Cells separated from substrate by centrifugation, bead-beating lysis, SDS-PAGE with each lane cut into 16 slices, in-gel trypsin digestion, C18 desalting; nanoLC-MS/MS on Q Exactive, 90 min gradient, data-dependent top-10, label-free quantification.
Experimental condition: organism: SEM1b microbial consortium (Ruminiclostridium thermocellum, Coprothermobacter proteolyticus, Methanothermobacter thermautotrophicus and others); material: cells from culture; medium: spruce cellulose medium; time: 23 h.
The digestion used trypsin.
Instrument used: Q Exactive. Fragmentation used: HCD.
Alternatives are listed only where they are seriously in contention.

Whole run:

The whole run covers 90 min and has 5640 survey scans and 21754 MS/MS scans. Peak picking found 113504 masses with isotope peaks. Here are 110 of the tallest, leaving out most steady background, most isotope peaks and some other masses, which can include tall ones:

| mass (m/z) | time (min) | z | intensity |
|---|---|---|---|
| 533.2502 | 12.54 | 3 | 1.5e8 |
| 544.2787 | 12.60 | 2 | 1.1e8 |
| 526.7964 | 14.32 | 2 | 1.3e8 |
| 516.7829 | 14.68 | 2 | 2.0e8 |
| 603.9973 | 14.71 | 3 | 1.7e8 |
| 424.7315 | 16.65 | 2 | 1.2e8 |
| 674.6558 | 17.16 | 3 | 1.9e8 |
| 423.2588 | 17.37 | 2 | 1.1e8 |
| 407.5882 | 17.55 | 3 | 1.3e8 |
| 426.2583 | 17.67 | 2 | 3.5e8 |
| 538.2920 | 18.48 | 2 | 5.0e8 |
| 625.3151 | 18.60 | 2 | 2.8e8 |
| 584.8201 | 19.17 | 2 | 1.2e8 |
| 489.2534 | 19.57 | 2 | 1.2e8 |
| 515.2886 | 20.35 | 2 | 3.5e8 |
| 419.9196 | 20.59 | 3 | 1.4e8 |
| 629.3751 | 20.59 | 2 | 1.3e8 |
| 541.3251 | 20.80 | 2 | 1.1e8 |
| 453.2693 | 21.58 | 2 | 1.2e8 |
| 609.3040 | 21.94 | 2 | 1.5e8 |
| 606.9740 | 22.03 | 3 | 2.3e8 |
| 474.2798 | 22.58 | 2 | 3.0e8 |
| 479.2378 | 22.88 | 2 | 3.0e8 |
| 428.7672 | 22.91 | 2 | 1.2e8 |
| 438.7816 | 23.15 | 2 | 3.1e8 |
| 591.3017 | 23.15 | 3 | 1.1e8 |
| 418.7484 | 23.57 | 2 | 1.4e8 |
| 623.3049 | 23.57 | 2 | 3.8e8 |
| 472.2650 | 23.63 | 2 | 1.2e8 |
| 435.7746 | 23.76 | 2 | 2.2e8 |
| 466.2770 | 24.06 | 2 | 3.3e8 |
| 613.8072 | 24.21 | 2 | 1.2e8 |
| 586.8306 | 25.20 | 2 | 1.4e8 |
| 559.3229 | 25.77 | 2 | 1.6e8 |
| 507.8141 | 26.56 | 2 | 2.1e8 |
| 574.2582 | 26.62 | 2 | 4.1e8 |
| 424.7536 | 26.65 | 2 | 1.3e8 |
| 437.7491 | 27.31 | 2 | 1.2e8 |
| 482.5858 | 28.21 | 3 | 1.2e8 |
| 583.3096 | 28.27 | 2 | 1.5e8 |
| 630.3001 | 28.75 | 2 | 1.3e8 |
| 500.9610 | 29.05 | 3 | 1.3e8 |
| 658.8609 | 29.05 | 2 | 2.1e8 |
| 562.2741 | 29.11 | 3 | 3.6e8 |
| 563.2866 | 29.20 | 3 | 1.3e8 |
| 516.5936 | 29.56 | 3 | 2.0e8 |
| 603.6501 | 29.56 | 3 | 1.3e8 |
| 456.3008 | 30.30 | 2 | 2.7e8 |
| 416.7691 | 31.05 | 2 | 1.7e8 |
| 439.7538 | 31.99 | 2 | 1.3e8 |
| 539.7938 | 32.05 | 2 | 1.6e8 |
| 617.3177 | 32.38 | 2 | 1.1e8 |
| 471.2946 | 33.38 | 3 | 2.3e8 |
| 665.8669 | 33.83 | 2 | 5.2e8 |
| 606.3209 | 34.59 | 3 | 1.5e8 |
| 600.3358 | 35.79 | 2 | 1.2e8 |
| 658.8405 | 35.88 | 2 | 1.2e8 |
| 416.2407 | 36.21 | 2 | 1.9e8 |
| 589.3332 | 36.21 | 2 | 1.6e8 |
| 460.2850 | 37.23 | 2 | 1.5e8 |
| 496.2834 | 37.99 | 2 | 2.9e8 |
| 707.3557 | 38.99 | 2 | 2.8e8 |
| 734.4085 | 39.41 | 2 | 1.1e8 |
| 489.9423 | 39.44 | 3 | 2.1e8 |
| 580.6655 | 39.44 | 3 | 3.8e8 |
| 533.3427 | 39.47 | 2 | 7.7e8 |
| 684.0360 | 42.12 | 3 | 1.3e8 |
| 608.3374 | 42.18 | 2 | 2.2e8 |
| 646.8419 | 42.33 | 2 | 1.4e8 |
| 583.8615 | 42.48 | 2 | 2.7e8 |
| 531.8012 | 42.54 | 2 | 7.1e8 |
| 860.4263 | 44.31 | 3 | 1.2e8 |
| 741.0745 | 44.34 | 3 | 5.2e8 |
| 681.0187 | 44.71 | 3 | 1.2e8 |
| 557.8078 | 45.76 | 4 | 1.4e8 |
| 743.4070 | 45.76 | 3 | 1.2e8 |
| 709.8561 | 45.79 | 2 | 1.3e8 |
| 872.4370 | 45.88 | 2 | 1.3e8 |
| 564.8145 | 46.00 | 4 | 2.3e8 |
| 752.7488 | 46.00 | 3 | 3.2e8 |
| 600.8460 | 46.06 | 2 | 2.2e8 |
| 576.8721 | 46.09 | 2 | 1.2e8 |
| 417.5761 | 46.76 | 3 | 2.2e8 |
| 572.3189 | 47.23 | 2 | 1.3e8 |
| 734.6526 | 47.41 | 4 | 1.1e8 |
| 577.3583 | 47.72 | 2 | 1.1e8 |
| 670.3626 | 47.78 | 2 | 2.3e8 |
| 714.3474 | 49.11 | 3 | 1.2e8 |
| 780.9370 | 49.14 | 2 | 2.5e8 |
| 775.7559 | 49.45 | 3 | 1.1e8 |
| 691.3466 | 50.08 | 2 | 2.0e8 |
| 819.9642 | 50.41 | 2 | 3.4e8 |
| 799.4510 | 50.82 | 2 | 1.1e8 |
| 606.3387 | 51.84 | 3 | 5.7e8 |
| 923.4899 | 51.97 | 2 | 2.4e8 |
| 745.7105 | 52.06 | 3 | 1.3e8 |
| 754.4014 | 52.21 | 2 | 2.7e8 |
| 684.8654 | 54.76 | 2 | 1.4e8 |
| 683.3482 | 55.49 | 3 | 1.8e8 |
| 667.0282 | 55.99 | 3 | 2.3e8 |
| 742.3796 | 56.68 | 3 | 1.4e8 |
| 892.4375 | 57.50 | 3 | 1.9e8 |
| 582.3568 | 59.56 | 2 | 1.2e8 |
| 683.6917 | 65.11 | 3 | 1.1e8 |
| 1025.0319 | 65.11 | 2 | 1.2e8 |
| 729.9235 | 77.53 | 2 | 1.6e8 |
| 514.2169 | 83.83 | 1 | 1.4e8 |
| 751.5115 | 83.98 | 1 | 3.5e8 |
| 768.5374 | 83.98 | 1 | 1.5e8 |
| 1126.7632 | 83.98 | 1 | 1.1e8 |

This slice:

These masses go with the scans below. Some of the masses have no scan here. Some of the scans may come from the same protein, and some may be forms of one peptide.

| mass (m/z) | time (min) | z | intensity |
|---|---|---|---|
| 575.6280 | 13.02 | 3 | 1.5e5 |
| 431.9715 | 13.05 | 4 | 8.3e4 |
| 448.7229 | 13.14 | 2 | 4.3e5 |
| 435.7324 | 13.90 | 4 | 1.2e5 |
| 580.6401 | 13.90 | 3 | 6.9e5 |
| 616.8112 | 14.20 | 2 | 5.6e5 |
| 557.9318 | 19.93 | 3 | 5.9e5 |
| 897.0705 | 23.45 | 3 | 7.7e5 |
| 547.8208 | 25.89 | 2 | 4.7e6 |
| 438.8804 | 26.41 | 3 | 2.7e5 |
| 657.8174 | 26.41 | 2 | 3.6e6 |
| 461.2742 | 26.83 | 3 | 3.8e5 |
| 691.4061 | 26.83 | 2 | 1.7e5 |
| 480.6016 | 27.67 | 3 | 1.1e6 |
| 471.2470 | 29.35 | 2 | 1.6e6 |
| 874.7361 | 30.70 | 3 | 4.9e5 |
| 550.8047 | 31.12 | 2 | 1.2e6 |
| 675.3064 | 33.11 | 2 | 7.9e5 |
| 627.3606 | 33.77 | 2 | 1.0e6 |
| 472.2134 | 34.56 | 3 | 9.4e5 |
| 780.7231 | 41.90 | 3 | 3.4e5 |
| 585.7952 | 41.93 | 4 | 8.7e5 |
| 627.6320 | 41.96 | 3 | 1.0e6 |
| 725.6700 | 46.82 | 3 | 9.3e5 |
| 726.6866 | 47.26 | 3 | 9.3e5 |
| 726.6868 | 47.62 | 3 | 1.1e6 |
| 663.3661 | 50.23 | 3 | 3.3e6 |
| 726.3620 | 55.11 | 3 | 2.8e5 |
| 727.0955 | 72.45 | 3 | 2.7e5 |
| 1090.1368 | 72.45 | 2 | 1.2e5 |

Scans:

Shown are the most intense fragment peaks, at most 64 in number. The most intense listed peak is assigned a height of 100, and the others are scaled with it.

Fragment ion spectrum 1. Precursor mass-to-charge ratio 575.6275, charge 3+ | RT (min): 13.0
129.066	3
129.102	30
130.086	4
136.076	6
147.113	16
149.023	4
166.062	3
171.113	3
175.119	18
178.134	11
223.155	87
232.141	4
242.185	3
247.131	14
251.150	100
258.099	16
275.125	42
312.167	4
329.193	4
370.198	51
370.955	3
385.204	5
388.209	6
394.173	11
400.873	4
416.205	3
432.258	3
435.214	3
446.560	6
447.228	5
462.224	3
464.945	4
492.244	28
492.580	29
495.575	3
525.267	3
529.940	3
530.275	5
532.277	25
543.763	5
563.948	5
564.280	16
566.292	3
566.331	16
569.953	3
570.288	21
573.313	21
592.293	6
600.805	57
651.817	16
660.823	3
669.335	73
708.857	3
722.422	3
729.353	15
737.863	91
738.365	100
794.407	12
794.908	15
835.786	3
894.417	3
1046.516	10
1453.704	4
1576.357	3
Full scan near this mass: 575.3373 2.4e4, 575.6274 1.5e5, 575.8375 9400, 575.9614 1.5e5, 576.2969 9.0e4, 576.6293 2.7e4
ID: HLHHHGGYGRPFPGR
Chance of being right: 99%
From: Aminotransferase class V (TEPIRE1_1470, F4LUX8, Tepidanaerobacter acetatoxydans)
Identified fragments: 251.150 b2+; 738.365 b13-H2O++; 737.863 y13++; 223.155 a2+; 669.335 y12++; 600.805 y11++; 370.198 b3-H2O+; 275.125 internal HH; 492.580 y13+++ isotope; 492.244 y13+++; 532.277 y10++; 573.313 y5+; 175.119 y1+; 794.908 y14++ isotope; 729.353 y13-NH3++; 247.131 internal HH-CO; 794.407 y14++; 1046.516 y10-NH3+; 136.076 Imm-Y; 388.209 b3+; 446.560 y12+++; 592.293 y11-NH3++; 530.275 y14+++ isotope; 329.193 y3+; 232.141 y2+; 312.167 y3-NH3+; 569.953 parent-NH3+++; 660.823 y12-NH3++; 529.940 y14+++; 525.267 b4+

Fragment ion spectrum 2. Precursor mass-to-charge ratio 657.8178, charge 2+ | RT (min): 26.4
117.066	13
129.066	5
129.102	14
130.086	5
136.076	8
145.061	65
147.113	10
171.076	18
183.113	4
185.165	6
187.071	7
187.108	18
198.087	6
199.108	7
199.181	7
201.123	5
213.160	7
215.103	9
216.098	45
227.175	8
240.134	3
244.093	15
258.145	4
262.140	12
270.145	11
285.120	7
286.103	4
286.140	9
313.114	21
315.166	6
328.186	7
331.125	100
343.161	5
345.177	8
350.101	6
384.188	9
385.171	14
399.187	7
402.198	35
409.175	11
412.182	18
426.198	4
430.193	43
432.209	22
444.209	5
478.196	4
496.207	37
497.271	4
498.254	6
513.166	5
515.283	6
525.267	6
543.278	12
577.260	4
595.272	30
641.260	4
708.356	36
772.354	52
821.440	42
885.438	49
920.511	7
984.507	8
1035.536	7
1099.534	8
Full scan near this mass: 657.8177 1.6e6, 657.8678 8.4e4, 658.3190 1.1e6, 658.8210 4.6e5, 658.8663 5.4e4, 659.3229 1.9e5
ID: SGADVIIYSM[Oxidation]DK
Chance of being right: 99%
From: Aminotransferase class V (TEPIRE1_1470, F4LUX8, Tepidanaerobacter acetatoxydans)
Identified fragments: 331.125 b4+; 145.061 b2+; 772.354 y6+; 885.438 y7+; 216.098 b3+; 430.193 b5+; 821.440 y7-CH4SO+; 496.207 y4+; 708.356 y6-CH4SO+; 402.198 a5+; 595.272 y5-CH4SO+; 432.209 y4-CH4SO+; 313.114 b4-H2O+; 187.108 internal DV-CO; 412.182 b5-H2O+; 244.093 internal GAD; 129.102 y1-H2O+; 117.066 a2+; 262.140 y2+; 543.278 b6+; 409.175 y3+; 147.113 y1+; 215.103 internal DV; 286.140 internal ADV; 227.175 internal II; 345.177 y3-CH4SO+; 136.076 Imm-Y; 1099.534 y9+; 984.507 y8+; 920.511 y8-CH4SO+; 328.186 internal DVI; 199.181 internal II-CO; 213.160 internal VI; 1035.536 y9-CH4SO+; 187.071 internal AD; 515.283 a6+; 198.087 b3-H2O+; 525.267 b6-H2O+; 185.165 internal VI-CO; 350.101 internal SM[Oxidation]D; 129.066 internal GA; 130.086 y1-NH3+; 343.161 internal GADV; 513.166 internal YSM[Oxidation]D; 641.260 y5-H2O+; 478.196 y4-H2O+

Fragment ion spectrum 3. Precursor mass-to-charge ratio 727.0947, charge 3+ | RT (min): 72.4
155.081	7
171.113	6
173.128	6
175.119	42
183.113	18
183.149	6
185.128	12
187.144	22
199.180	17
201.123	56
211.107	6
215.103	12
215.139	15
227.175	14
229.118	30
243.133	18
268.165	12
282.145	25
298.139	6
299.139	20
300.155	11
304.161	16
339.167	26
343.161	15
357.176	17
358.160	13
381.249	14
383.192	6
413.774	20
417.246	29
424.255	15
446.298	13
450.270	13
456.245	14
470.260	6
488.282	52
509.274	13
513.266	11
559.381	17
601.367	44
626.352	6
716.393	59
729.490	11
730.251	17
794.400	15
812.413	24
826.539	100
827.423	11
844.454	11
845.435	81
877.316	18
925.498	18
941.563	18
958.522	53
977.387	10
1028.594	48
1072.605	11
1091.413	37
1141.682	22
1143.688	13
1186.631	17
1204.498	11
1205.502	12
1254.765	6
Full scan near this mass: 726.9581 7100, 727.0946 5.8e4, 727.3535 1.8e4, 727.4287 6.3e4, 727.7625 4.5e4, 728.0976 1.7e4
ID: EVAGIGVDAIILSDPGILSIVK
Chance of being right: 99%
From: Peptidase U32 (Cthe_1010, A3DE63, Acetivibrio thermocellus)
Identified fragments: 826.539 y8+; 201.123 a2+; 1028.594 y10+; 229.118 b2+; 339.167 b4-H2O+; 282.145 b3-H2O+; 812.413 b9+; 1141.682 y11+; 413.774 y8++; 925.498 b10+; 941.563 y9+; 357.176 b4+; 559.381 y5+; 215.139 y4-NH3++; 794.400 b9-H2O+; 343.161 internal GVDA; 381.249 internal PGIL; 509.274 b6-H2O+; 446.298 y4+; 268.165 internal PGI; 300.155 b3+; 729.490 y7+; 626.352 b7+; 211.107 b2-H2O+; 383.192 internal DPGI; 1254.765 y12+; 470.260 b5+

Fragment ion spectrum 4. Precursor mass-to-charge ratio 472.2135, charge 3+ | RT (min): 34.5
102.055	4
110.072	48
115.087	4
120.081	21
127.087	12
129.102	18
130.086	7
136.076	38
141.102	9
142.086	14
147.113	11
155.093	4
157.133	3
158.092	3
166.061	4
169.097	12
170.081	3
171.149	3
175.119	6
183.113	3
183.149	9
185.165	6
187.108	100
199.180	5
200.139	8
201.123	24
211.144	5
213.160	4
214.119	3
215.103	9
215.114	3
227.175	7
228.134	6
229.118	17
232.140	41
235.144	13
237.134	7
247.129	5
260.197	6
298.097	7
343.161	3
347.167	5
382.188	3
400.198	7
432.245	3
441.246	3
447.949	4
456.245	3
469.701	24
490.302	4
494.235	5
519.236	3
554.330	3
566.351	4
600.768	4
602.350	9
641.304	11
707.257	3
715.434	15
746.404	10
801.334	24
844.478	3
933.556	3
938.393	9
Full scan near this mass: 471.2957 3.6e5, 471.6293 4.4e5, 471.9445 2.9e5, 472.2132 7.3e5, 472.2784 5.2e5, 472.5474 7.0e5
ID: DVYVHC[Carbamidomethyl]FFDGR
Chance of being right: 99%
From: 2,3-bisphosphoglycerate-independent phosphoglycerate mutase (gpmI, A3DBQ2, Acetivibrio thermocellus)
Identified fragments: 187.108 a2+; 110.072 Imm-H; 232.140 y2+; 136.076 Imm-Y; 469.701 y7++; 801.334 y6+; 120.081 Imm-F; 641.304 y5+; 938.393 y7+; 215.103 b2+; 237.134 internal VH; 400.198 internal YVH; 298.097 internal HC[Carbamidomethyl]; 175.119 y1+; 494.235 y4+; 347.167 y3+; 600.768 y9++; 158.092 y1-NH3+; 519.236 y8++; 215.114 y2-NH3+
Looks chimeric with: AAALNIIPTTTGAAK, 3+, precursor 471.61. Ions: 147.113 y1+; 214.119 b3+; 441.246 b5+; 554.330 b6+; 746.404 y8+

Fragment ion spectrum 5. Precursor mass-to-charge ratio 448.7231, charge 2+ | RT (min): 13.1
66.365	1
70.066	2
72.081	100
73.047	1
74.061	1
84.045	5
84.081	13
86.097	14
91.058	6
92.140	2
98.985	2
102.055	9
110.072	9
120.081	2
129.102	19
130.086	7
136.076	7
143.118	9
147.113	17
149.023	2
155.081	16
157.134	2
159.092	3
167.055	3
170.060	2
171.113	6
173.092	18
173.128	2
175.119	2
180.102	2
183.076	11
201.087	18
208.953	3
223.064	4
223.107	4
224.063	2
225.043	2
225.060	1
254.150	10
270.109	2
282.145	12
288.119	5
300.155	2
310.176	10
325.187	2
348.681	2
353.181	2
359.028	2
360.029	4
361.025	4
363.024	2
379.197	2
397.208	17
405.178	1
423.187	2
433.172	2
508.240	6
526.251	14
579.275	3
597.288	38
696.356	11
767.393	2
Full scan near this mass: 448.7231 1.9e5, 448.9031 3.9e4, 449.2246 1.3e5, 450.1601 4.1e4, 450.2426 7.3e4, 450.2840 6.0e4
ID: EAVAESYK
Chance of being right: 99%
From: 2,3-bisphosphoglycerate-independent phosphoglycerate mutase (gpmI, A3DBQ2, Acetivibrio thermocellus)
Identified fragments: 72.081 Imm-V; 597.288 y5+; 129.102 y1-H2O+; 173.092 a2+; 201.087 b2+; 147.113 y1+; 397.208 y3+; 526.251 y4+; 84.081 Imm-K-NH3; 282.145 b3-H2O+; 183.076 b2-H2O+; 696.356 y6+; 310.176 y2+; 102.055 a1+; 143.118 internal AV-CO; 136.076 Imm-Y; 130.086 y1-NH3+; 171.113 internal AV; 508.240 y4-H2O+; 288.119 internal AES; 84.045 Imm-E-H2O; 579.275 y5-H2O+; 348.681 y6++; 270.109 internal AES-H2O; 300.155 b3+; 353.181 b4-H2O+; 767.393 y7+; 379.197 y3-H2O+

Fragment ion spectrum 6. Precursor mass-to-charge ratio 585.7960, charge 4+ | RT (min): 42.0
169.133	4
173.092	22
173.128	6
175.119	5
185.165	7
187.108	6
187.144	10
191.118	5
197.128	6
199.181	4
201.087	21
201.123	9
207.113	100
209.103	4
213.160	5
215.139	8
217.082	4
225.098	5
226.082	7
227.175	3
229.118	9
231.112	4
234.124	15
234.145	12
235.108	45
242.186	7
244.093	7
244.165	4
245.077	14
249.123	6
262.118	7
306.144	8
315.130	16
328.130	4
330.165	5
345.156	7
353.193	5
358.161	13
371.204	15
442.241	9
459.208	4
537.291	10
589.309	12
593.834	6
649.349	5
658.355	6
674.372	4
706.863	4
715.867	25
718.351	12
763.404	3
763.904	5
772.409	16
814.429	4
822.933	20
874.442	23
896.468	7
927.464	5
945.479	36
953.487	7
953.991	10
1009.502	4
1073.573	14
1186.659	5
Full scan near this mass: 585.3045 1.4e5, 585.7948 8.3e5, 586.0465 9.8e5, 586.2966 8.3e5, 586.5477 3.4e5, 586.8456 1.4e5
ID: AYAENFTLDELKAGVEFAHSK
Chance of being right: 99%
From: Peptidase U32 (Cthe_1010, A3DE63, Acetivibrio thermocellus)
Identified fragments: 207.113 a2+; 235.108 b2+; 945.479 y9+; 715.867 y13++; 874.442 y8+; 173.092 internal AE-CO; 201.087 internal AE; 822.933 y15++; 772.409 y14++; 315.130 internal AEN; 371.204 y3+; 234.124 internal NF-CO; 1073.573 y10+; 245.077 internal DE; 358.161 internal LDE; 718.351 y6+; 589.309 y5+; 234.145 y2+; 187.144 internal TL-CO; 953.991 y17++ isotope; 537.291 y10++; 229.118 internal LD; 201.123 internal LD-CO; 442.241 y4+; 306.144 b3+; 215.139 internal TL; 244.093 internal EN; 896.468 y16++; 242.186 internal LK; 226.082 internal EN-H2O; 953.487 y17++; 262.118 internal NF; 593.834 y11++; 658.355 y12++; 249.123 internal FT; 197.128 internal TL-H2O; 330.165 internal TLD; 927.464 y9-H2O+; 225.098 internal HS; 649.349 y12-H2O++; 353.193 y3-H2O+; 763.904 y14-H2O++ isotope; 1186.659 y11+; 459.208 internal TLDE; 706.863 y13-H2O++; 231.112 internal FT-H2O; 209.103 internal AH; 1009.502 y18-NH3++; 217.082 internal DE-CO; 763.404 y14-H2O++

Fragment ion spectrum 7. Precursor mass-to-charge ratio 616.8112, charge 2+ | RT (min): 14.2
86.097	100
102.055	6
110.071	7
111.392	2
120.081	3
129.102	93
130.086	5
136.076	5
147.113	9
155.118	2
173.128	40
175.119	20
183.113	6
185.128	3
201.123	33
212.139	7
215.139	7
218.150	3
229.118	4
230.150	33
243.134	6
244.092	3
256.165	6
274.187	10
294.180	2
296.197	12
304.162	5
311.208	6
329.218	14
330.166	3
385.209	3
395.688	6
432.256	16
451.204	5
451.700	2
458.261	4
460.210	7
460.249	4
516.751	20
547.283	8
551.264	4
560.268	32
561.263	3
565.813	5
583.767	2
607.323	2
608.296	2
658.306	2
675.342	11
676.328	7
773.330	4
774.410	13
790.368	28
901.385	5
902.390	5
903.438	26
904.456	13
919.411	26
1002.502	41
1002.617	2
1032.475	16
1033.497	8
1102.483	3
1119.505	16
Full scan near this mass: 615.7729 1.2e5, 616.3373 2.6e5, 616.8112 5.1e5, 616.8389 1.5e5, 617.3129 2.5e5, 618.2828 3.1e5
ID: TVEEVDSLNAR
Chance of being right: 65%
From: Putative carboxypeptidase YodJ (yodJ, L7VR69, Thermoclostridium stercorarium), if the peptide is right
Identified fragments: 86.097 Imm-L/I; 173.128 a2+; 201.123 b2+; 175.119 y1+; 516.751 y9++; 774.410 y7+; 675.342 y6+; 102.055 Imm-E; 183.113 b2-H2O+; 330.166 b3+; 608.296 parent-NH3++

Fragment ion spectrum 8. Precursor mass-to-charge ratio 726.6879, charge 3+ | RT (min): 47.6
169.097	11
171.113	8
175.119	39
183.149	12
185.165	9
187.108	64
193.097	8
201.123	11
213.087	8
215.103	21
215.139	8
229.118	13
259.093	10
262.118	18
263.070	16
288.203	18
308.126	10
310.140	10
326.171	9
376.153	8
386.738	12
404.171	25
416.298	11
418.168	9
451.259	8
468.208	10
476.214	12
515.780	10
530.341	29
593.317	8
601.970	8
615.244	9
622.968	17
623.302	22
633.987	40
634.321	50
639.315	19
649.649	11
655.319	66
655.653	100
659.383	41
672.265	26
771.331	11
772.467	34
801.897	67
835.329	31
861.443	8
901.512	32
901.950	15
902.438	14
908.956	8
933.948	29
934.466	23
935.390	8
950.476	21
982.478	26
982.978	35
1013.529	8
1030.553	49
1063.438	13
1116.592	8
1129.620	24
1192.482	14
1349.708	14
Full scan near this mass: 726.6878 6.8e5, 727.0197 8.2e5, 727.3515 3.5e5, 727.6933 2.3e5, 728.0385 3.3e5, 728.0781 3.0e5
ID: DVPPDSAM[Oxidation]GYVEELENKIR
Chance of being right: 99%
From: 2,3-bisphosphoglycerate-independent phosphoglycerate mutase (gpmI, A3DBQ2, Acetivibrio thermocellus)
Identified fragments: 655.653 y17+++ isotope; 655.319 y17+++; 187.108 a2+; 1030.553 y8+; 659.383 y5+; 175.119 y1+; 982.978 y17++ isotope; 772.467 y6+; 901.512 y7+; 530.341 y4+; 933.948 y16++; 982.478 y17++; 1129.620 y9+; 623.302 y16+++ isotope; 950.476 y17-CH4SO++; 215.103 b2+; 288.203 y2+; 622.968 y16+++; 901.950 y16-CH4SO++; 1349.708 y11+; 386.738 y6++; 416.298 y3+; 468.208 internal PPDSA; 310.140 internal PPD; 515.780 y8++; 615.244 internal PPDSAM[Oxidation]; 1013.529 y8-NH3+; 451.259 y7++

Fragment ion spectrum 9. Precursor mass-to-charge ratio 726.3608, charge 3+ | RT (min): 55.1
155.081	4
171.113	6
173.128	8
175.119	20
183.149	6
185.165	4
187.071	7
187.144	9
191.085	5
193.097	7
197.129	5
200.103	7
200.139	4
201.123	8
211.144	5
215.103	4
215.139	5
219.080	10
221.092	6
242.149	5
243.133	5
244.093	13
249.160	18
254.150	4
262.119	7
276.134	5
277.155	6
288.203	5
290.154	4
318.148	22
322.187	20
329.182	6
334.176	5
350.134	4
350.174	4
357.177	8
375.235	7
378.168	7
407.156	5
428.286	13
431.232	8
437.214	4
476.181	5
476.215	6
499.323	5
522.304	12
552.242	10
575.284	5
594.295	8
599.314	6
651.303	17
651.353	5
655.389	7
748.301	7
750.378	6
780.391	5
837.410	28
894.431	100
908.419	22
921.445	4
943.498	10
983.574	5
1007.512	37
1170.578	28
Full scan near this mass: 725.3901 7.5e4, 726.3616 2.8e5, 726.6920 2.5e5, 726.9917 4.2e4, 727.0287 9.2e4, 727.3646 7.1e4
ID: M[Oxidation]AVLYGADAVYLGGEEFSLR
Chance of being right: 99%
From: Peptidase U32 (Cthe_1010, A3DE63, Acetivibrio thermocellus)
Identified fragments: 894.431 y8+; 1007.512 y9+; 837.410 y7+; 1170.578 y10+; 318.148 b3+; 908.419 b9+; 175.119 y1+; 249.160 internal LY-CO; 244.093 internal GAD; 522.304 y4+; 219.080 b2+; 431.232 b4+; 173.128 internal SL-CO; 594.295 b5+; 357.177 internal ADAV; 201.123 internal SL; 193.097 internal YG-CO; 187.071 internal AD; 375.235 y3+; 277.155 internal LY; 171.113 internal AV; 221.092 internal YG; 288.203 y2+; 651.353 y5+; 334.176 internal LYG; 780.391 y6+; 407.156 internal YGAD; 191.085 a2+; 155.081 b2-CH4SO+; 290.154 a3+; 254.150 b3-CH4SO+

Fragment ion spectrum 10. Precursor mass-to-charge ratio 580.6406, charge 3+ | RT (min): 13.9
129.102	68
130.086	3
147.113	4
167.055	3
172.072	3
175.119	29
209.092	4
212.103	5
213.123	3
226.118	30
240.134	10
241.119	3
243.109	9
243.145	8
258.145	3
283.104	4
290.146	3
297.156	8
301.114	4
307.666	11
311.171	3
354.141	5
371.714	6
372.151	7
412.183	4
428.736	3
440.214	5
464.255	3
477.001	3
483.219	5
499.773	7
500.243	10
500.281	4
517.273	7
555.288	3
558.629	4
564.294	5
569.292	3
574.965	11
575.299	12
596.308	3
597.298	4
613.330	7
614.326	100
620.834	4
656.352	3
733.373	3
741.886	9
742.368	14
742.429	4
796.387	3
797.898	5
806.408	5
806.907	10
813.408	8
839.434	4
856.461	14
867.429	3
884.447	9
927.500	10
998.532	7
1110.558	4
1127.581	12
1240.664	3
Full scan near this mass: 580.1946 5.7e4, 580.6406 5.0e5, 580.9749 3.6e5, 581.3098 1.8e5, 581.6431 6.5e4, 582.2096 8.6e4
ID: KEGNAIEAANKPNIDR
Chance of being right: 99%
From: 2,3-bisphosphoglycerate-independent phosphoglycerate mutase (gpmI, A3DBQ2, Acetivibrio thermocellus)
Identified fragments: 614.326 y5+; 175.119 y1+; 742.368 b7+; 856.461 y7+; 575.299 parent-NH3+++ isotope; 1127.581 y10+; 307.666 y5++; 574.965 parent-NH3+++; 927.500 y8+; 806.907 y15++ isotope; 240.134 b2-H2O+; 500.243 b5+; 741.886 y14++; 243.109 internal GNA; 884.447 b9+; 813.408 b8+; 297.156 b3-H2O+; 243.145 internal NK; 613.330 b6+; 998.532 y9+; 517.273 y4+; 499.773 y9++; 372.151 internal EGNA; 371.714 y6++; 483.219 b5-NH3+; 806.408 y15++; 440.214 internal PNID; 564.294 y10++; 212.103 internal PN; 797.898 y15-NH3++; 412.183 b4-NH3+; 597.298 y5-NH3+; 283.104 internal EGN-H2O; 620.834 y11++; 1110.558 y10-NH3+; 301.114 internal EGN; 839.434 y7-NH3+; 258.145 b2+; 172.072 internal GN; 241.119 b2-NH3+; 867.429 b9-NH3+; 290.146 y2+; 596.308 b6-NH3+; 796.387 b8-NH3+; 733.373 y14-NH3++; 428.736 y7++; 464.255 y8++; 1240.664 y11+; 656.352 y12++; 555.288 b11-NH3++

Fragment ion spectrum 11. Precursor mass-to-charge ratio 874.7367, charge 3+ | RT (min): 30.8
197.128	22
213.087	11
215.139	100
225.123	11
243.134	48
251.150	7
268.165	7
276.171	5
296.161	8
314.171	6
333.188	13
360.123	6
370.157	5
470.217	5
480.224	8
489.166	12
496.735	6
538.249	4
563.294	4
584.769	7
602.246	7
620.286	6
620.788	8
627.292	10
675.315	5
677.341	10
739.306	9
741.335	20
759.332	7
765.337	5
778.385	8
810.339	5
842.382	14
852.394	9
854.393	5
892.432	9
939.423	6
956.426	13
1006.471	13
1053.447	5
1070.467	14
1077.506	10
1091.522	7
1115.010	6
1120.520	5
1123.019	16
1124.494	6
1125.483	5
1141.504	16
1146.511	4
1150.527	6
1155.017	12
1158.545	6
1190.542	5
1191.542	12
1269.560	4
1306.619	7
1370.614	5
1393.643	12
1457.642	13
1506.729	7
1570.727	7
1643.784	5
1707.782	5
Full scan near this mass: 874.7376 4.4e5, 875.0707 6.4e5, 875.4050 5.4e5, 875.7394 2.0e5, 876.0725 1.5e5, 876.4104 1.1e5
ID: EIAPDM[Oxidation]EIHLSTQANNTNFM[Oxidation]SAR
Chance of being right: 99%
From: Peptidase U32 (Cthe_1010, A3DE63, Acetivibrio thermocellus)
Identified fragments: 215.139 a2+; 243.134 b2+; 741.335 y6+; 1123.019 y20-CH4SO++; 1141.504 y10+; 1070.467 y9+; 842.382 y7+; 333.188 y3+; 1006.471 y9-CH4SO+; 956.426 y8+; 1457.642 y13+; 1155.017 y20++; 1393.643 y13-CH4SO+; 489.166 internal PDM[Oxidation]E; 225.123 b2-H2O+; 213.087 internal PD; 627.292 y5+; 677.341 y6-CH4SO+; 1077.506 y10-CH4SO+; 892.432 y8-CH4SO+; 739.306 internal PDM[Oxidation]EIH; 778.385 y7-CH4SO+; 480.224 y4+; 296.161 b3-H2O+; 602.246 internal PDM[Oxidation]EI; 1306.619 y12-CH4SO+; 251.150 internal IH; 1570.727 y14+; 1506.729 y14-CH4SO+; 314.171 b3+; 360.123 internal PDM[Oxidation]; 1707.782 y15+; 1053.447 y9-NH3+; 854.393 y15++; 1190.542 y21++; 1643.784 y15-CH4SO+; 1370.614 y12+; 1146.511 y20-NH3++; 1269.560 y11+; 563.294 y5-CH4SO+

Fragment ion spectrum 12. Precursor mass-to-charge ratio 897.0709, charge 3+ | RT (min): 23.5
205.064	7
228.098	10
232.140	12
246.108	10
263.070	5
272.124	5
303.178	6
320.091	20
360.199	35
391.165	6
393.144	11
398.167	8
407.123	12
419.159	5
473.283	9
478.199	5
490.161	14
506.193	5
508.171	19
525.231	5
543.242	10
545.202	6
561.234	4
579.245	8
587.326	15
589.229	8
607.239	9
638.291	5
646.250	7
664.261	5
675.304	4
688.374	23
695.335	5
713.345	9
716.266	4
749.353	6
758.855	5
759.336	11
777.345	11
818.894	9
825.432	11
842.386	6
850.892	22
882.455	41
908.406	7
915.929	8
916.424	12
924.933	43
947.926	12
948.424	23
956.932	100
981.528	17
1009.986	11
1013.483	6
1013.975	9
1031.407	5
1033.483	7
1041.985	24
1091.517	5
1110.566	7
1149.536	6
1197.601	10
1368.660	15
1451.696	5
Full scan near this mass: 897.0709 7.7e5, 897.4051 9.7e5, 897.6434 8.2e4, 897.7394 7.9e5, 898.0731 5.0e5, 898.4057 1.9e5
ID: TSGM[Oxidation]DVGLPDGQM[Oxidation]GNSEVGHTNIGAGR
Chance of being right: 99%
From: 2,3-bisphosphoglycerate-independent phosphoglycerate mutase (gpmI, A3DBQ2, Acetivibrio thermocellus)
Identified fragments: 956.932 y19++; 924.933 y19-CH4SO++; 882.455 y9+; 360.199 y4+; 1041.985 y21++; 948.424 y19-NH3++; 688.374 y7+; 850.892 y17++; 320.091 internal GM[Oxidation]D; 508.171 b5+; 981.528 y10+; 587.326 y6+; 1368.660 y14+; 490.161 b5-H2O+; 407.123 internal SGM[Oxidation]D; 947.926 y19-H2O++; 232.140 y2+; 393.144 b4+; 825.432 y8+; 759.336 b8-H2O+; 777.345 b8+; 1009.986 y21-CH4SO++; 1197.601 y12+; 246.108 b3+; 228.098 b3-H2O+; 543.242 b6-CH4SO+; 713.345 b8-CH4SO+; 607.239 b6+; 818.894 y17-CH4SO++; 1013.975 y20++ isotope; 473.283 y5+; 579.245 a6+; 398.167 internal PDGQ; 589.229 b6-H2O+; 1110.566 y11+; 205.064 internal GM[Oxidation]; 646.250 b7-H2O+; 908.406 y18++; 842.386 y17-NH3++; 749.353 y15-H2O++; 545.202 internal PDGQM[Oxidation]; 303.178 y3+; 1013.483 y20++; 263.070 internal M[Oxidation]D; 1451.696 y15-CH4SO+; 1091.517 y22++; 664.261 b7+; 419.159 internal GM[Oxidation]DV; 272.124 internal DVG

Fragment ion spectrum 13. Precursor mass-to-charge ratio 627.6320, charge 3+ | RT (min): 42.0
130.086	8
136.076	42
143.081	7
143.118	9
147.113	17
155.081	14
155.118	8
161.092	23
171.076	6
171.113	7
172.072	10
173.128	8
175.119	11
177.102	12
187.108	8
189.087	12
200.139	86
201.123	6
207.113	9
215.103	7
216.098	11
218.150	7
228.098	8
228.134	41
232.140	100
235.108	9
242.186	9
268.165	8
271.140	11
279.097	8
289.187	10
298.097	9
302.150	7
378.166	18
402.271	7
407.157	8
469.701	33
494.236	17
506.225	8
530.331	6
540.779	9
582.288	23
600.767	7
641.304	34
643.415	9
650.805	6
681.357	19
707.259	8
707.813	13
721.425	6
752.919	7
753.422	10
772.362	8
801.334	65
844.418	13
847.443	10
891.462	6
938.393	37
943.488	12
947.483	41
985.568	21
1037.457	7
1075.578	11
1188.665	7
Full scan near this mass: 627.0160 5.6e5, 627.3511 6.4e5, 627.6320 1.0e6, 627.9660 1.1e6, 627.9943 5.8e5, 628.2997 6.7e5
Compared with scan 4, this peptide measures about 466.26 Da heavier. The peaks in common include scan 4's y1+, y2+, y4+, y5+, y6+, y7+, y7++ and y9++. Moved by the same mass: scan 4's b2+ to 681.357 (b6+ here).
ID: [Gln->pyro-Glu]-QNLKDVYVHC[Carbamidomethyl]FFDGR
Chance of being right: 99%
From: 2,3-bisphosphoglycerate-independent phosphoglycerate mutase (gpmI, A3DBQ2, Acetivibrio thermocellus)
Identified fragments: 232.140 y2+; 200.139 internal NL-CO; 801.334 y6+; 136.076 Imm-Y; 228.134 internal NL; 938.393 y7+; 641.304 y5+; 469.701 y7++; 582.288 b5+; 681.357 b6+; 378.166 internal DVY; 494.236 y4+; 707.813 y11++; 844.418 b7+; 943.488 b8+; 175.119 y1+; 242.186 internal LK; 540.779 b9++; 298.097 internal HC[Carbamidomethyl]; 187.108 internal DV-CO; 600.767 y9++; 1037.457 y8+; 215.103 internal DV

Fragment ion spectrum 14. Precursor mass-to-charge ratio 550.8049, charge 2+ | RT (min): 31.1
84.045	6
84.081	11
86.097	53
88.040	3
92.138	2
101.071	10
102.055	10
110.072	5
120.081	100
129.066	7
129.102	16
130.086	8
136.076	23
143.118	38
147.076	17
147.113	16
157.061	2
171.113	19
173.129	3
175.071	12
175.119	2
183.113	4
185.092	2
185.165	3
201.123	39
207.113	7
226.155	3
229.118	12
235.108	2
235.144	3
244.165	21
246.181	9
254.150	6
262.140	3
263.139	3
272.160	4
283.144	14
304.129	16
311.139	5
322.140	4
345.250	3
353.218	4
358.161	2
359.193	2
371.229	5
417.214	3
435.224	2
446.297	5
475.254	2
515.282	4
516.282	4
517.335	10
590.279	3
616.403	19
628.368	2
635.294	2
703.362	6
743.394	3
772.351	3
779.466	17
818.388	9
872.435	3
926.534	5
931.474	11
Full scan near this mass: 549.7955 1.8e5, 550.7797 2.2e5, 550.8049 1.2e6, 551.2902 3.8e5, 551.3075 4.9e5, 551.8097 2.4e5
ID: SSFYVATVVK
Chance of being right: 99%
From: Peptidase U32 (Cthe_1010, A3DE63, Acetivibrio thermocellus)
Identified fragments: 120.081 Imm-F; 201.123 internal TV; 143.118 internal VA-CO; 136.076 Imm-Y; 616.403 y6+; 171.113 internal VA; 779.466 y7+; 147.076 a2+; 147.113 y1+; 129.102 y1-H2O+; 304.129 b3-H2O+; 283.144 internal FY-CO; 175.071 b2+; 84.081 Imm-K-NH3; 517.335 y5+; 246.181 y2+; 130.086 y1-NH3+; 207.113 internal SF-CO; 254.150 internal VAT-H2O; 371.229 internal VATV; 311.139 internal FY; 446.297 y4+; 926.534 y8+; 322.140 b3+; 272.160 internal VAT; 183.113 internal TV-H2O; 235.144 internal YV-CO; 345.250 y3+; 173.129 internal TV-CO; 263.139 internal YV; 235.108 internal SF; 157.061 b2-H2O+; 435.224 internal YVAT

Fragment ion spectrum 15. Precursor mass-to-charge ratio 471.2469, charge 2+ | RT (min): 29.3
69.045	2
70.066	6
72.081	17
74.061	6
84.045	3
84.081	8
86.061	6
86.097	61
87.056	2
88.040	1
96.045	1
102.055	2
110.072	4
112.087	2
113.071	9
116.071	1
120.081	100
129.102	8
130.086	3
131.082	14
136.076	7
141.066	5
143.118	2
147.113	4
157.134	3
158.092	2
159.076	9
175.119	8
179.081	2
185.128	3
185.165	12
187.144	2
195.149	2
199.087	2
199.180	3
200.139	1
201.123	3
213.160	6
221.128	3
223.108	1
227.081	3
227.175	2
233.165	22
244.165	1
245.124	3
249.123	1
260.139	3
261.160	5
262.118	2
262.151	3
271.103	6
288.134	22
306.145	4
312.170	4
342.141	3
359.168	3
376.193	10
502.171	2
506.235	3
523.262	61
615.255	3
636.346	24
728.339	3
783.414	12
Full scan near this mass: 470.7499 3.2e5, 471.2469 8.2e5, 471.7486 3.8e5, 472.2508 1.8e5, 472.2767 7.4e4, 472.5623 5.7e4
ID: GTFIFNSR
Chance of being right: 99%
From: Peptidase U32 (Cthe_1010, A3DE63, Acetivibrio thermocellus)
Identified fragments: 120.081 Imm-F; 86.097 Imm-L/I; 523.262 y4+; 636.346 y5+; 233.165 internal FI-CO; 288.134 b3-H2O+; 131.082 a2+; 783.414 y6+; 376.193 y3+; 159.076 b2+; 175.119 y1+; 74.061 Imm-T; 261.160 internal FI; 141.066 b2-H2O+; 306.145 b3+; 221.128 internal TF-CO; 245.124 y2-NH3+; 506.235 y4-NH3+; 262.151 y2+; 359.168 y3-NH3+; 262.118 internal FN; 87.056 Imm-N; 158.092 y1-NH3+; 112.087 Imm-R-NH3; 249.123 internal TF

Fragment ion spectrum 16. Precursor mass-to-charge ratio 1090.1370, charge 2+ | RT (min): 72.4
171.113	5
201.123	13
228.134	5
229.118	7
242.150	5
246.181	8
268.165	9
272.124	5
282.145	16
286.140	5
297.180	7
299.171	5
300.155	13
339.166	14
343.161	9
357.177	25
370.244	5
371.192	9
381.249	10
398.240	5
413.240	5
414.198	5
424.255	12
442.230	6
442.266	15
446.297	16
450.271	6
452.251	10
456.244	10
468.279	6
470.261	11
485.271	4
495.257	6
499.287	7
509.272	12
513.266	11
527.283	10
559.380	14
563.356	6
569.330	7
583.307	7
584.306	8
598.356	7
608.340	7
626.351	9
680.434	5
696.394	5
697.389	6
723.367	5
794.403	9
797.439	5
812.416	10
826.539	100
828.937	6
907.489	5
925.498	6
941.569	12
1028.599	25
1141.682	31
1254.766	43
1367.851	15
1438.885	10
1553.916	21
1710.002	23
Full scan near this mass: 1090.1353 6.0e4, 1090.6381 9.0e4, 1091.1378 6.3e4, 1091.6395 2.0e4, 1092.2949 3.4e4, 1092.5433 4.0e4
The same neutral mass as scan 3, at another charge and at about the same time. The peaks in common include that scan's b10+, y4+, y5+, y8+, y9+, y10+, y11+ and y12+.
ID: EVAGIGVDAIILSDPGILSIVK
Chance of being right: 99%
From: Peptidase U32 (Cthe_1010, A3DE63, Acetivibrio thermocellus)
Identified fragments: 826.539 y8+; 1254.766 y12+; 1141.682 y11+; 1028.599 y10+; 357.177 b4+; 1710.002 y17+; 1553.916 y15+; 282.145 b3-H2O+; 446.297 y4+; 1367.851 y13+; 442.266 a5+; 339.166 b4-H2O+; 559.380 y5+; 201.123 a2+; 300.155 b3+; 509.272 b6-H2O+; 941.569 y9+; 470.261 b5+; 1438.885 y14+; 527.283 b6+; 812.416 b9+; 452.251 b5-H2O+; 381.249 internal PGIL; 626.351 b7+; 343.161 internal GVDA; 268.165 internal PGI; 794.403 b9-H2O+; 246.181 y2+; 229.118 b2+; 608.340 b7-H2O+; 499.287 a6+; 598.356 a7+; 468.279 internal PGILS; 925.498 b10+; 171.113 internal VA; 228.134 internal VAG; 272.124 internal GVD; 907.489 b10-H2O+; 286.140 internal VDA; 413.240 internal DAII; 299.171 internal AGIG; 242.150 internal AGI; 723.367 b8-H2O+

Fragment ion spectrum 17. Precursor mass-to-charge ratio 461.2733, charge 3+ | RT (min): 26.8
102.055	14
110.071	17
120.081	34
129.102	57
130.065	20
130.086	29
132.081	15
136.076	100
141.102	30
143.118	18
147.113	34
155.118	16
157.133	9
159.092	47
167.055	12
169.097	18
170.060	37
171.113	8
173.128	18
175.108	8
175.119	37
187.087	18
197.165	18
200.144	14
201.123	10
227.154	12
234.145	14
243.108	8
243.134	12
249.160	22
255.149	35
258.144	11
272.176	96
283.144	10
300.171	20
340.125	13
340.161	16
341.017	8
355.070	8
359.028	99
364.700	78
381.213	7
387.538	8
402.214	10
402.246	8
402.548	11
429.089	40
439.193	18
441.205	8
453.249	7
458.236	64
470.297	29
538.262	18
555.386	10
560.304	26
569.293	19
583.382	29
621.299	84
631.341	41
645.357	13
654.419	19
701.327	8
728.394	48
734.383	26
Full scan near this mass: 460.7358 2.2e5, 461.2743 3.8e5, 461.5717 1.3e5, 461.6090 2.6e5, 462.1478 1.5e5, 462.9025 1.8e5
ID: KVELLAPAGNLEK
Chance of being right: 99%
From: Peptidase U32 (Cthe_1010, A3DE63, Acetivibrio thermocellus)
Identified fragments: 364.700 y7++; 129.102 y1-H2O+; 728.394 y7+; 631.341 y6+; 147.113 y1+; 470.297 b4+; 130.086 y1-NH3+; 583.382 b5+; 560.304 y5+; 654.419 b6+; 340.161 internal PAGN; 102.055 Imm-E; 258.144 y2-H2O+; 555.386 a5+; 243.108 internal AGN; 453.249 internal PAGNL

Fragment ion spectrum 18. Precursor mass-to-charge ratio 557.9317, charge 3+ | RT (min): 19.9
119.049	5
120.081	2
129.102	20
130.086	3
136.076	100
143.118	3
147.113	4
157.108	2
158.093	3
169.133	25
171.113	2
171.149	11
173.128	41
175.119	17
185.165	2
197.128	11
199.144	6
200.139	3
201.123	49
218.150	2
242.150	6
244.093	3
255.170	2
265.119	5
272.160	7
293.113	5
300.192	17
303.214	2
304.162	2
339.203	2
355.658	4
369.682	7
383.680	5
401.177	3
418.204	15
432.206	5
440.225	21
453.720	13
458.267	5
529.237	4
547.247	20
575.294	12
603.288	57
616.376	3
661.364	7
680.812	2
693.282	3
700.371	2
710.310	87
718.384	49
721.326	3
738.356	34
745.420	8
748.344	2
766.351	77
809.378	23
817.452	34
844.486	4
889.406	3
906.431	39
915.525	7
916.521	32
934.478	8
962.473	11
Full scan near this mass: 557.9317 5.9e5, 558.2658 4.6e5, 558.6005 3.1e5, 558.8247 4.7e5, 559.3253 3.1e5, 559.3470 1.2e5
ID: RPGEYYPVYENER
Chance of being right: 99%
From: Peptidase U32 (Cthe_1010, A3DE63, Acetivibrio thermocellus)
Identified fragments: 136.076 Imm-Y; 710.310 y5+; 766.351 b6+; 603.288 b5+; 906.431 y7+; 738.356 a6+; 169.133 internal PV-CO; 809.378 y6+; 440.225 b4+; 547.247 y4+; 175.119 y1+; 418.204 y3+; 453.720 y7++; 575.294 a5+; 197.128 internal PV; 962.473 b8+; 934.478 a8+; 432.206 b7++; 383.680 b6++; 265.119 y4-H2O++; 293.113 internal EY; 355.658 y5++; 529.237 y4-H2O+; 889.406 y7-NH3+; 401.177 y3-NH3+; 158.093 y1-NH3+; 693.282 y5-NH3+; 244.093 internal EN; 304.162 y2+; 748.344 b6-H2O+; 157.108 y1-H2O+

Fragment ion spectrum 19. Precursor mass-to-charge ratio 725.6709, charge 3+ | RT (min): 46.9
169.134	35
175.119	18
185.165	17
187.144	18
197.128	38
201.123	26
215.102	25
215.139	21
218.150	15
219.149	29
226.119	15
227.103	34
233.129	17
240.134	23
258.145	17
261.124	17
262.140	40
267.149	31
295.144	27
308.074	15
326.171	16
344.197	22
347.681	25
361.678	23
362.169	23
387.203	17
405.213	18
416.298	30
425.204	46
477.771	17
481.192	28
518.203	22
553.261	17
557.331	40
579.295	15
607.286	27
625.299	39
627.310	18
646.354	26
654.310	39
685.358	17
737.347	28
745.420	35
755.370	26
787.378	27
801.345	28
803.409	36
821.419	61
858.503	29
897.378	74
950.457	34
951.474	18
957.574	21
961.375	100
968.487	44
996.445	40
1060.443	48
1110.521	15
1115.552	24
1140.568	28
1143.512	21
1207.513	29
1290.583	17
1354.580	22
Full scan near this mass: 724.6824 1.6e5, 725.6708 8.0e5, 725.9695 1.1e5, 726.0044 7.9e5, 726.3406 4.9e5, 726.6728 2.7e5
ID: EKGYFPVFFVC[Carbamidomethyl]M[Oxidation]TQYDK
Chance of being right: 99%
From: 2,3-bisphosphoglycerate-independent phosphoglycerate mutase (gpmI, A3DBQ2, Acetivibrio thermocellus)
Identified fragments: 961.375 y7+; 897.378 y7-CH4SO+; 821.419 b7+; 1060.443 y8+; 425.204 y3+; 968.487 b8+; 262.140 y2+; 996.445 y8-CH4SO+; 654.310 y5+; 625.299 b5+; 803.409 b7-H2O+; 1207.513 y9+; 801.345 y6+; 737.347 y6-CH4SO+; 481.192 y7++; 607.286 b5-H2O+; 1115.552 b9+; 240.134 b2-H2O+; 361.678 b6++; 344.197 internal FPV; 1354.580 y10+; 1143.512 y9-CH4SO+; 258.145 b2+; 553.261 y4+; 1290.583 y10-CH4SO+

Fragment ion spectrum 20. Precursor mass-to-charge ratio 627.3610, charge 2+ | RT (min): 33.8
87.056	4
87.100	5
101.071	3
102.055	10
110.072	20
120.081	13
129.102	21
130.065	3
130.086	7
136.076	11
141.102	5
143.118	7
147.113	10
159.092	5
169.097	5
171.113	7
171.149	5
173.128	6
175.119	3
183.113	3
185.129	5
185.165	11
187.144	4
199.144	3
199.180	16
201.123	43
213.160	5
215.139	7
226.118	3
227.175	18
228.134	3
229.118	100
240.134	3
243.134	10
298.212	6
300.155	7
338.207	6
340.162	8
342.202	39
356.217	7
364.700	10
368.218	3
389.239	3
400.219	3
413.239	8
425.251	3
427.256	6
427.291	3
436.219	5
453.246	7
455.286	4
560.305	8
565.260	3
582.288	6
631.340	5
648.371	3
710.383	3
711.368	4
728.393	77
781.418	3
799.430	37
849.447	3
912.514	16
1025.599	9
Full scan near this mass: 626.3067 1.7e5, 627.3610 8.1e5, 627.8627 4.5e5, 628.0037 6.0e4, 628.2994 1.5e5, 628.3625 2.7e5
Against scan 17, this peptide measures about 128.09 Da lighter. The peaks in common include that scan's y1+, y5+, y6+, y7+ and y7++. Shifted by that mass: scan 17's b4+ to 342.202 (b3+ here), b5+ to 455.286 (b4+ here).
ID: VELLAPAGNLEK
Chance of being right: 99%
From: Peptidase U32 (Cthe_1010, A3DE63, Acetivibrio thermocellus)
Identified fragments: 229.118 b2+; 728.393 y7+; 201.123 a2+; 342.202 b3+; 799.430 y8+; 129.102 y1-H2O+; 227.175 internal LL; 912.514 y9+; 199.180 internal LL-CO; 243.134 internal EL; 147.113 y1+; 364.700 y7++; 102.055 Imm-E; 1025.599 y10+; 560.305 y5+; 340.162 internal PAGN; 215.139 internal EL-CO; 453.246 internal PAGNL; 130.086 y1-NH3+; 356.217 internal ELL; 298.212 internal LLA; 582.288 internal PAGNLE; 427.256 internal ELLA; 338.207 internal ELL-H2O; 631.340 y6+; 185.129 internal LA; 169.097 internal AP; 141.102 internal AP-CO; 455.286 b4+; 87.056 Imm-N; 711.368 y7-NH3+; 710.383 y7-H2O+; 400.219 y8++; 228.134 internal NL; 240.134 internal APA; 781.418 y8-H2O+; 226.118 internal PAG; 389.239 y3+; 427.291 a4+

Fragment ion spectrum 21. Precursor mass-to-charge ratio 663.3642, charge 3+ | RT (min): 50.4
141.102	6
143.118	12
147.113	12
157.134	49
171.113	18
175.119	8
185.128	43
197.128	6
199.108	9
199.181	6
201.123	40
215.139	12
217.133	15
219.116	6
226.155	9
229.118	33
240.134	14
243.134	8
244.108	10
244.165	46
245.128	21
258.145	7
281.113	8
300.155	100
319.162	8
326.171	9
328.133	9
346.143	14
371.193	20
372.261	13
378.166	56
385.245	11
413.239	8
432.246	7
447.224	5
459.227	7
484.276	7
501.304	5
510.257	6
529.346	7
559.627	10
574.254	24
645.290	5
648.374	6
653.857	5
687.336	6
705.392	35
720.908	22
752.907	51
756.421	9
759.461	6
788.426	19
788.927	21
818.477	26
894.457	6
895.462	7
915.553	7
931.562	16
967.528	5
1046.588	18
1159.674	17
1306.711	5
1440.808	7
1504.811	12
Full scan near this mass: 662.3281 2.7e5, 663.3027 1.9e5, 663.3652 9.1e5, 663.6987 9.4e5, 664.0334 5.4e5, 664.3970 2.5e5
ID: LADLAPTM[Oxidation]LDILGFEKPK
Chance of being right: 99%
From: 2,3-bisphosphoglycerate-independent phosphoglycerate mutase (gpmI, A3DBQ2, Acetivibrio thermocellus)
Identified fragments: 300.155 b3+; 752.907 y13++; 157.134 a2+; 244.165 y2+; 185.128 b2+; 201.123 internal DL-CO; 705.392 y6+; 229.118 internal DL; 818.477 y7+; 574.254 internal PTM[Oxidation]LD; 720.908 y13-CH4SO++; 788.927 y14++ isotope; 371.193 internal ADLA; 788.426 y14++; 1046.588 y9+; 171.113 internal LG; 1159.674 y10+; 931.562 y8+; 240.134 internal EK-H2O; 346.143 internal PTM[Oxidation]; 372.261 y3+; 143.118 internal LG-CO; 147.113 y1+; 1504.811 y13+; 385.245 a4+; 328.133 internal PTM[Oxidation]-H2O; 226.155 y2-H2O+; 199.108 internal PT; 413.239 b4+; 459.227 internal PTM[Oxidation]L; 1440.808 y13-CH4SO+; 258.145 internal EK; 484.276 b5+; 687.336 internal PTM[Oxidation]LDI; 648.374 y5+; 447.224 internal LGFE; 653.857 y11++; 501.304 y4+; 1306.711 y11+

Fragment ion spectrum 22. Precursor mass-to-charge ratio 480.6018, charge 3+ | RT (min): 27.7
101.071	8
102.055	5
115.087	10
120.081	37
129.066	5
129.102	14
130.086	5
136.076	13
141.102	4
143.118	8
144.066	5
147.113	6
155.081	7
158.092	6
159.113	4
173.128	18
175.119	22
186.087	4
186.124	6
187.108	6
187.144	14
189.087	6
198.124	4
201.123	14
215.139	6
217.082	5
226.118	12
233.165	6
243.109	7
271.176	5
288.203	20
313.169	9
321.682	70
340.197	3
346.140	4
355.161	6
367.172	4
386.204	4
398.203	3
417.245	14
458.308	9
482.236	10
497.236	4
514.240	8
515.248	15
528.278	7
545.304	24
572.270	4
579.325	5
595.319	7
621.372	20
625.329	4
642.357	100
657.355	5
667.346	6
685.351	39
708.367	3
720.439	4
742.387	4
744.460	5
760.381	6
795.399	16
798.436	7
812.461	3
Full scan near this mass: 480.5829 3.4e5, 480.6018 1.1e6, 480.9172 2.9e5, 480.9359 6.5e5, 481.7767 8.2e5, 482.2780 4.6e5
ID: KAADEIGIPAE[Carbamidomethyl]LR
Chance of being right: 50%
From: Aminotransferase class V (TEPIRE1_1470, F4LUX8, Tepidanaerobacter acetatoxydans), if the peptide is right
Identified fragments: 642.357 y5+; 321.682 y5++; 685.351 b7+; 545.304 y4+; 175.119 y1+; 288.203 y2+; 515.248 b5+; 313.169 y5-NH3++; 798.436 b8+; 528.278 y4-NH3+; 355.161 internal PAE[Carbamidomethyl]; 667.346 b7-H2O+; 158.092 y1-NH3+; 657.355 a7+; 102.055 Imm-E; 271.176 b3+; 386.204 b4+; 497.236 b5-H2O+; 625.329 y5-NH3+; 812.461 y7+

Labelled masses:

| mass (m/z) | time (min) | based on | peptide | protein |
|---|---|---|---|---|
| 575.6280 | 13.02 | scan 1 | HLHHHGGYGRPFPGR | Aminotransferase class V (F4LUX8) |
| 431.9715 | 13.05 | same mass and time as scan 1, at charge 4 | HLHHHGGYGRPFPGR | Aminotransferase class V (F4LUX8) |
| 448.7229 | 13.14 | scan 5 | EAVAESYK | gpmI |
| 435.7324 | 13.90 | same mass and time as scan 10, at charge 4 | KEGNAIEAANKPNIDR | gpmI |
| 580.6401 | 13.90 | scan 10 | KEGNAIEAANKPNIDR | gpmI |
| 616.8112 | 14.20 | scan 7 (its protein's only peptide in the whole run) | TVEEVDSLNAR (uncertain) | yodJ, if the peptide is right (rests on one peptide) |
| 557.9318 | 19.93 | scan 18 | RPGEYYPVYENER | Peptidase U32 (A3DE63) |
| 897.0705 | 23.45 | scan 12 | TSGM[Oxidation]DVGLPDGQM[Oxidation]GNSEVGHTNIGAGR | gpmI |
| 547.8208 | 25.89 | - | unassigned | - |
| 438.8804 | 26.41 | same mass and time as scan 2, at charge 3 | SGADVIIYSM[Oxidation]DK | Aminotransferase class V (F4LUX8) |
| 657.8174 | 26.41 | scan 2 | SGADVIIYSM[Oxidation]DK | Aminotransferase class V (F4LUX8) |
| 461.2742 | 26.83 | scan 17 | KVELLAPAGNLEK | Peptidase U32 (A3DE63) |
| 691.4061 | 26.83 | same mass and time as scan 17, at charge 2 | KVELLAPAGNLEK | Peptidase U32 (A3DE63) |
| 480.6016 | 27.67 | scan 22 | KAADEIGIPAE[Carbamidomethyl]LR (only a guess) | Aminotransferase class V (F4LUX8), if the peptide is right |
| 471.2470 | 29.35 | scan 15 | GTFIFNSR | Peptidase U32 (A3DE63) |
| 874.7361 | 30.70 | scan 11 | EIAPDM[Oxidation]EIHLSTQANNTNFM[Oxidation]SAR | Peptidase U32 (A3DE63) |
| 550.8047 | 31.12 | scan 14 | SSFYVATVVK | Peptidase U32 (A3DE63) |
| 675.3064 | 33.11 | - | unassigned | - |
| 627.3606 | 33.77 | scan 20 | VELLAPAGNLEK | Peptidase U32 (A3DE63) |
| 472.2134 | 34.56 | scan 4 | DVYVHC[Carbamidomethyl]FFDGR | gpmI |
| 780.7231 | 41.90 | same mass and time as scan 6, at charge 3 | AYAENFTLDELKAGVEFAHSK | Peptidase U32 (A3DE63) |
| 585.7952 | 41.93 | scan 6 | AYAENFTLDELKAGVEFAHSK | Peptidase U32 (A3DE63) |
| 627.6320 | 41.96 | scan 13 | [Gln->pyro-Glu]-QNLKDVYVHC[Carbamidomethyl]FFDGR | gpmI |
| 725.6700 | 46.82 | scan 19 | EKGYFPVFFVC[Carbamidomethyl]M[Oxidation]TQYDK | gpmI |
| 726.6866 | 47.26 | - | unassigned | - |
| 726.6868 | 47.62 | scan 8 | DVPPDSAM[Oxidation]GYVEELENKIR | gpmI |
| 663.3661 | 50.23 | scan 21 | LADLAPTM[Oxidation]LDILGFEKPK | gpmI |
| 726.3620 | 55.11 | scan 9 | M[Oxidation]AVLYGADAVYLGGEEFSLR | Peptidase U32 (A3DE63) |
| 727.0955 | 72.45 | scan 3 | EVAGIGVDAIILSDPGILSIVK | Peptidase U32 (A3DE63) |
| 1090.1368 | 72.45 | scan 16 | EVAGIGVDAIILSDPGILSIVK | Peptidase U32 (A3DE63) |

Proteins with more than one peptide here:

- Scans 1 and 2: 2 peptides of Aminotransferase class V (TEPIRE1_1470, F4LUX8, Tepidanaerobacter acetatoxydans). These scans cover residues 134-148 and 280-291 of its 488 residues. Scan 22 may belong here too.
- Scans 3, 6, 9, 11, 14, 15, 16, 17, 18 and 20: 9 peptides of Peptidase U32 (Cthe_1010, A3DE63, Acetivibrio thermocellus). These scans cover residues 3-15, 18-58, 84-128, 209-229 and 256-265 of its 411 residues.
- Scans 4, 5, 8, 10, 12, 13, 19 and 21: 8 peptides of 2,3-bisphosphoglycerate-independent phosphoglycerate mutase (gpmI, A3DBQ2, Acetivibrio thermocellus). These scans cover residues 20-35, 47-73, 139-172, 218-225, 282-298 and 484-501 of its 511 residues.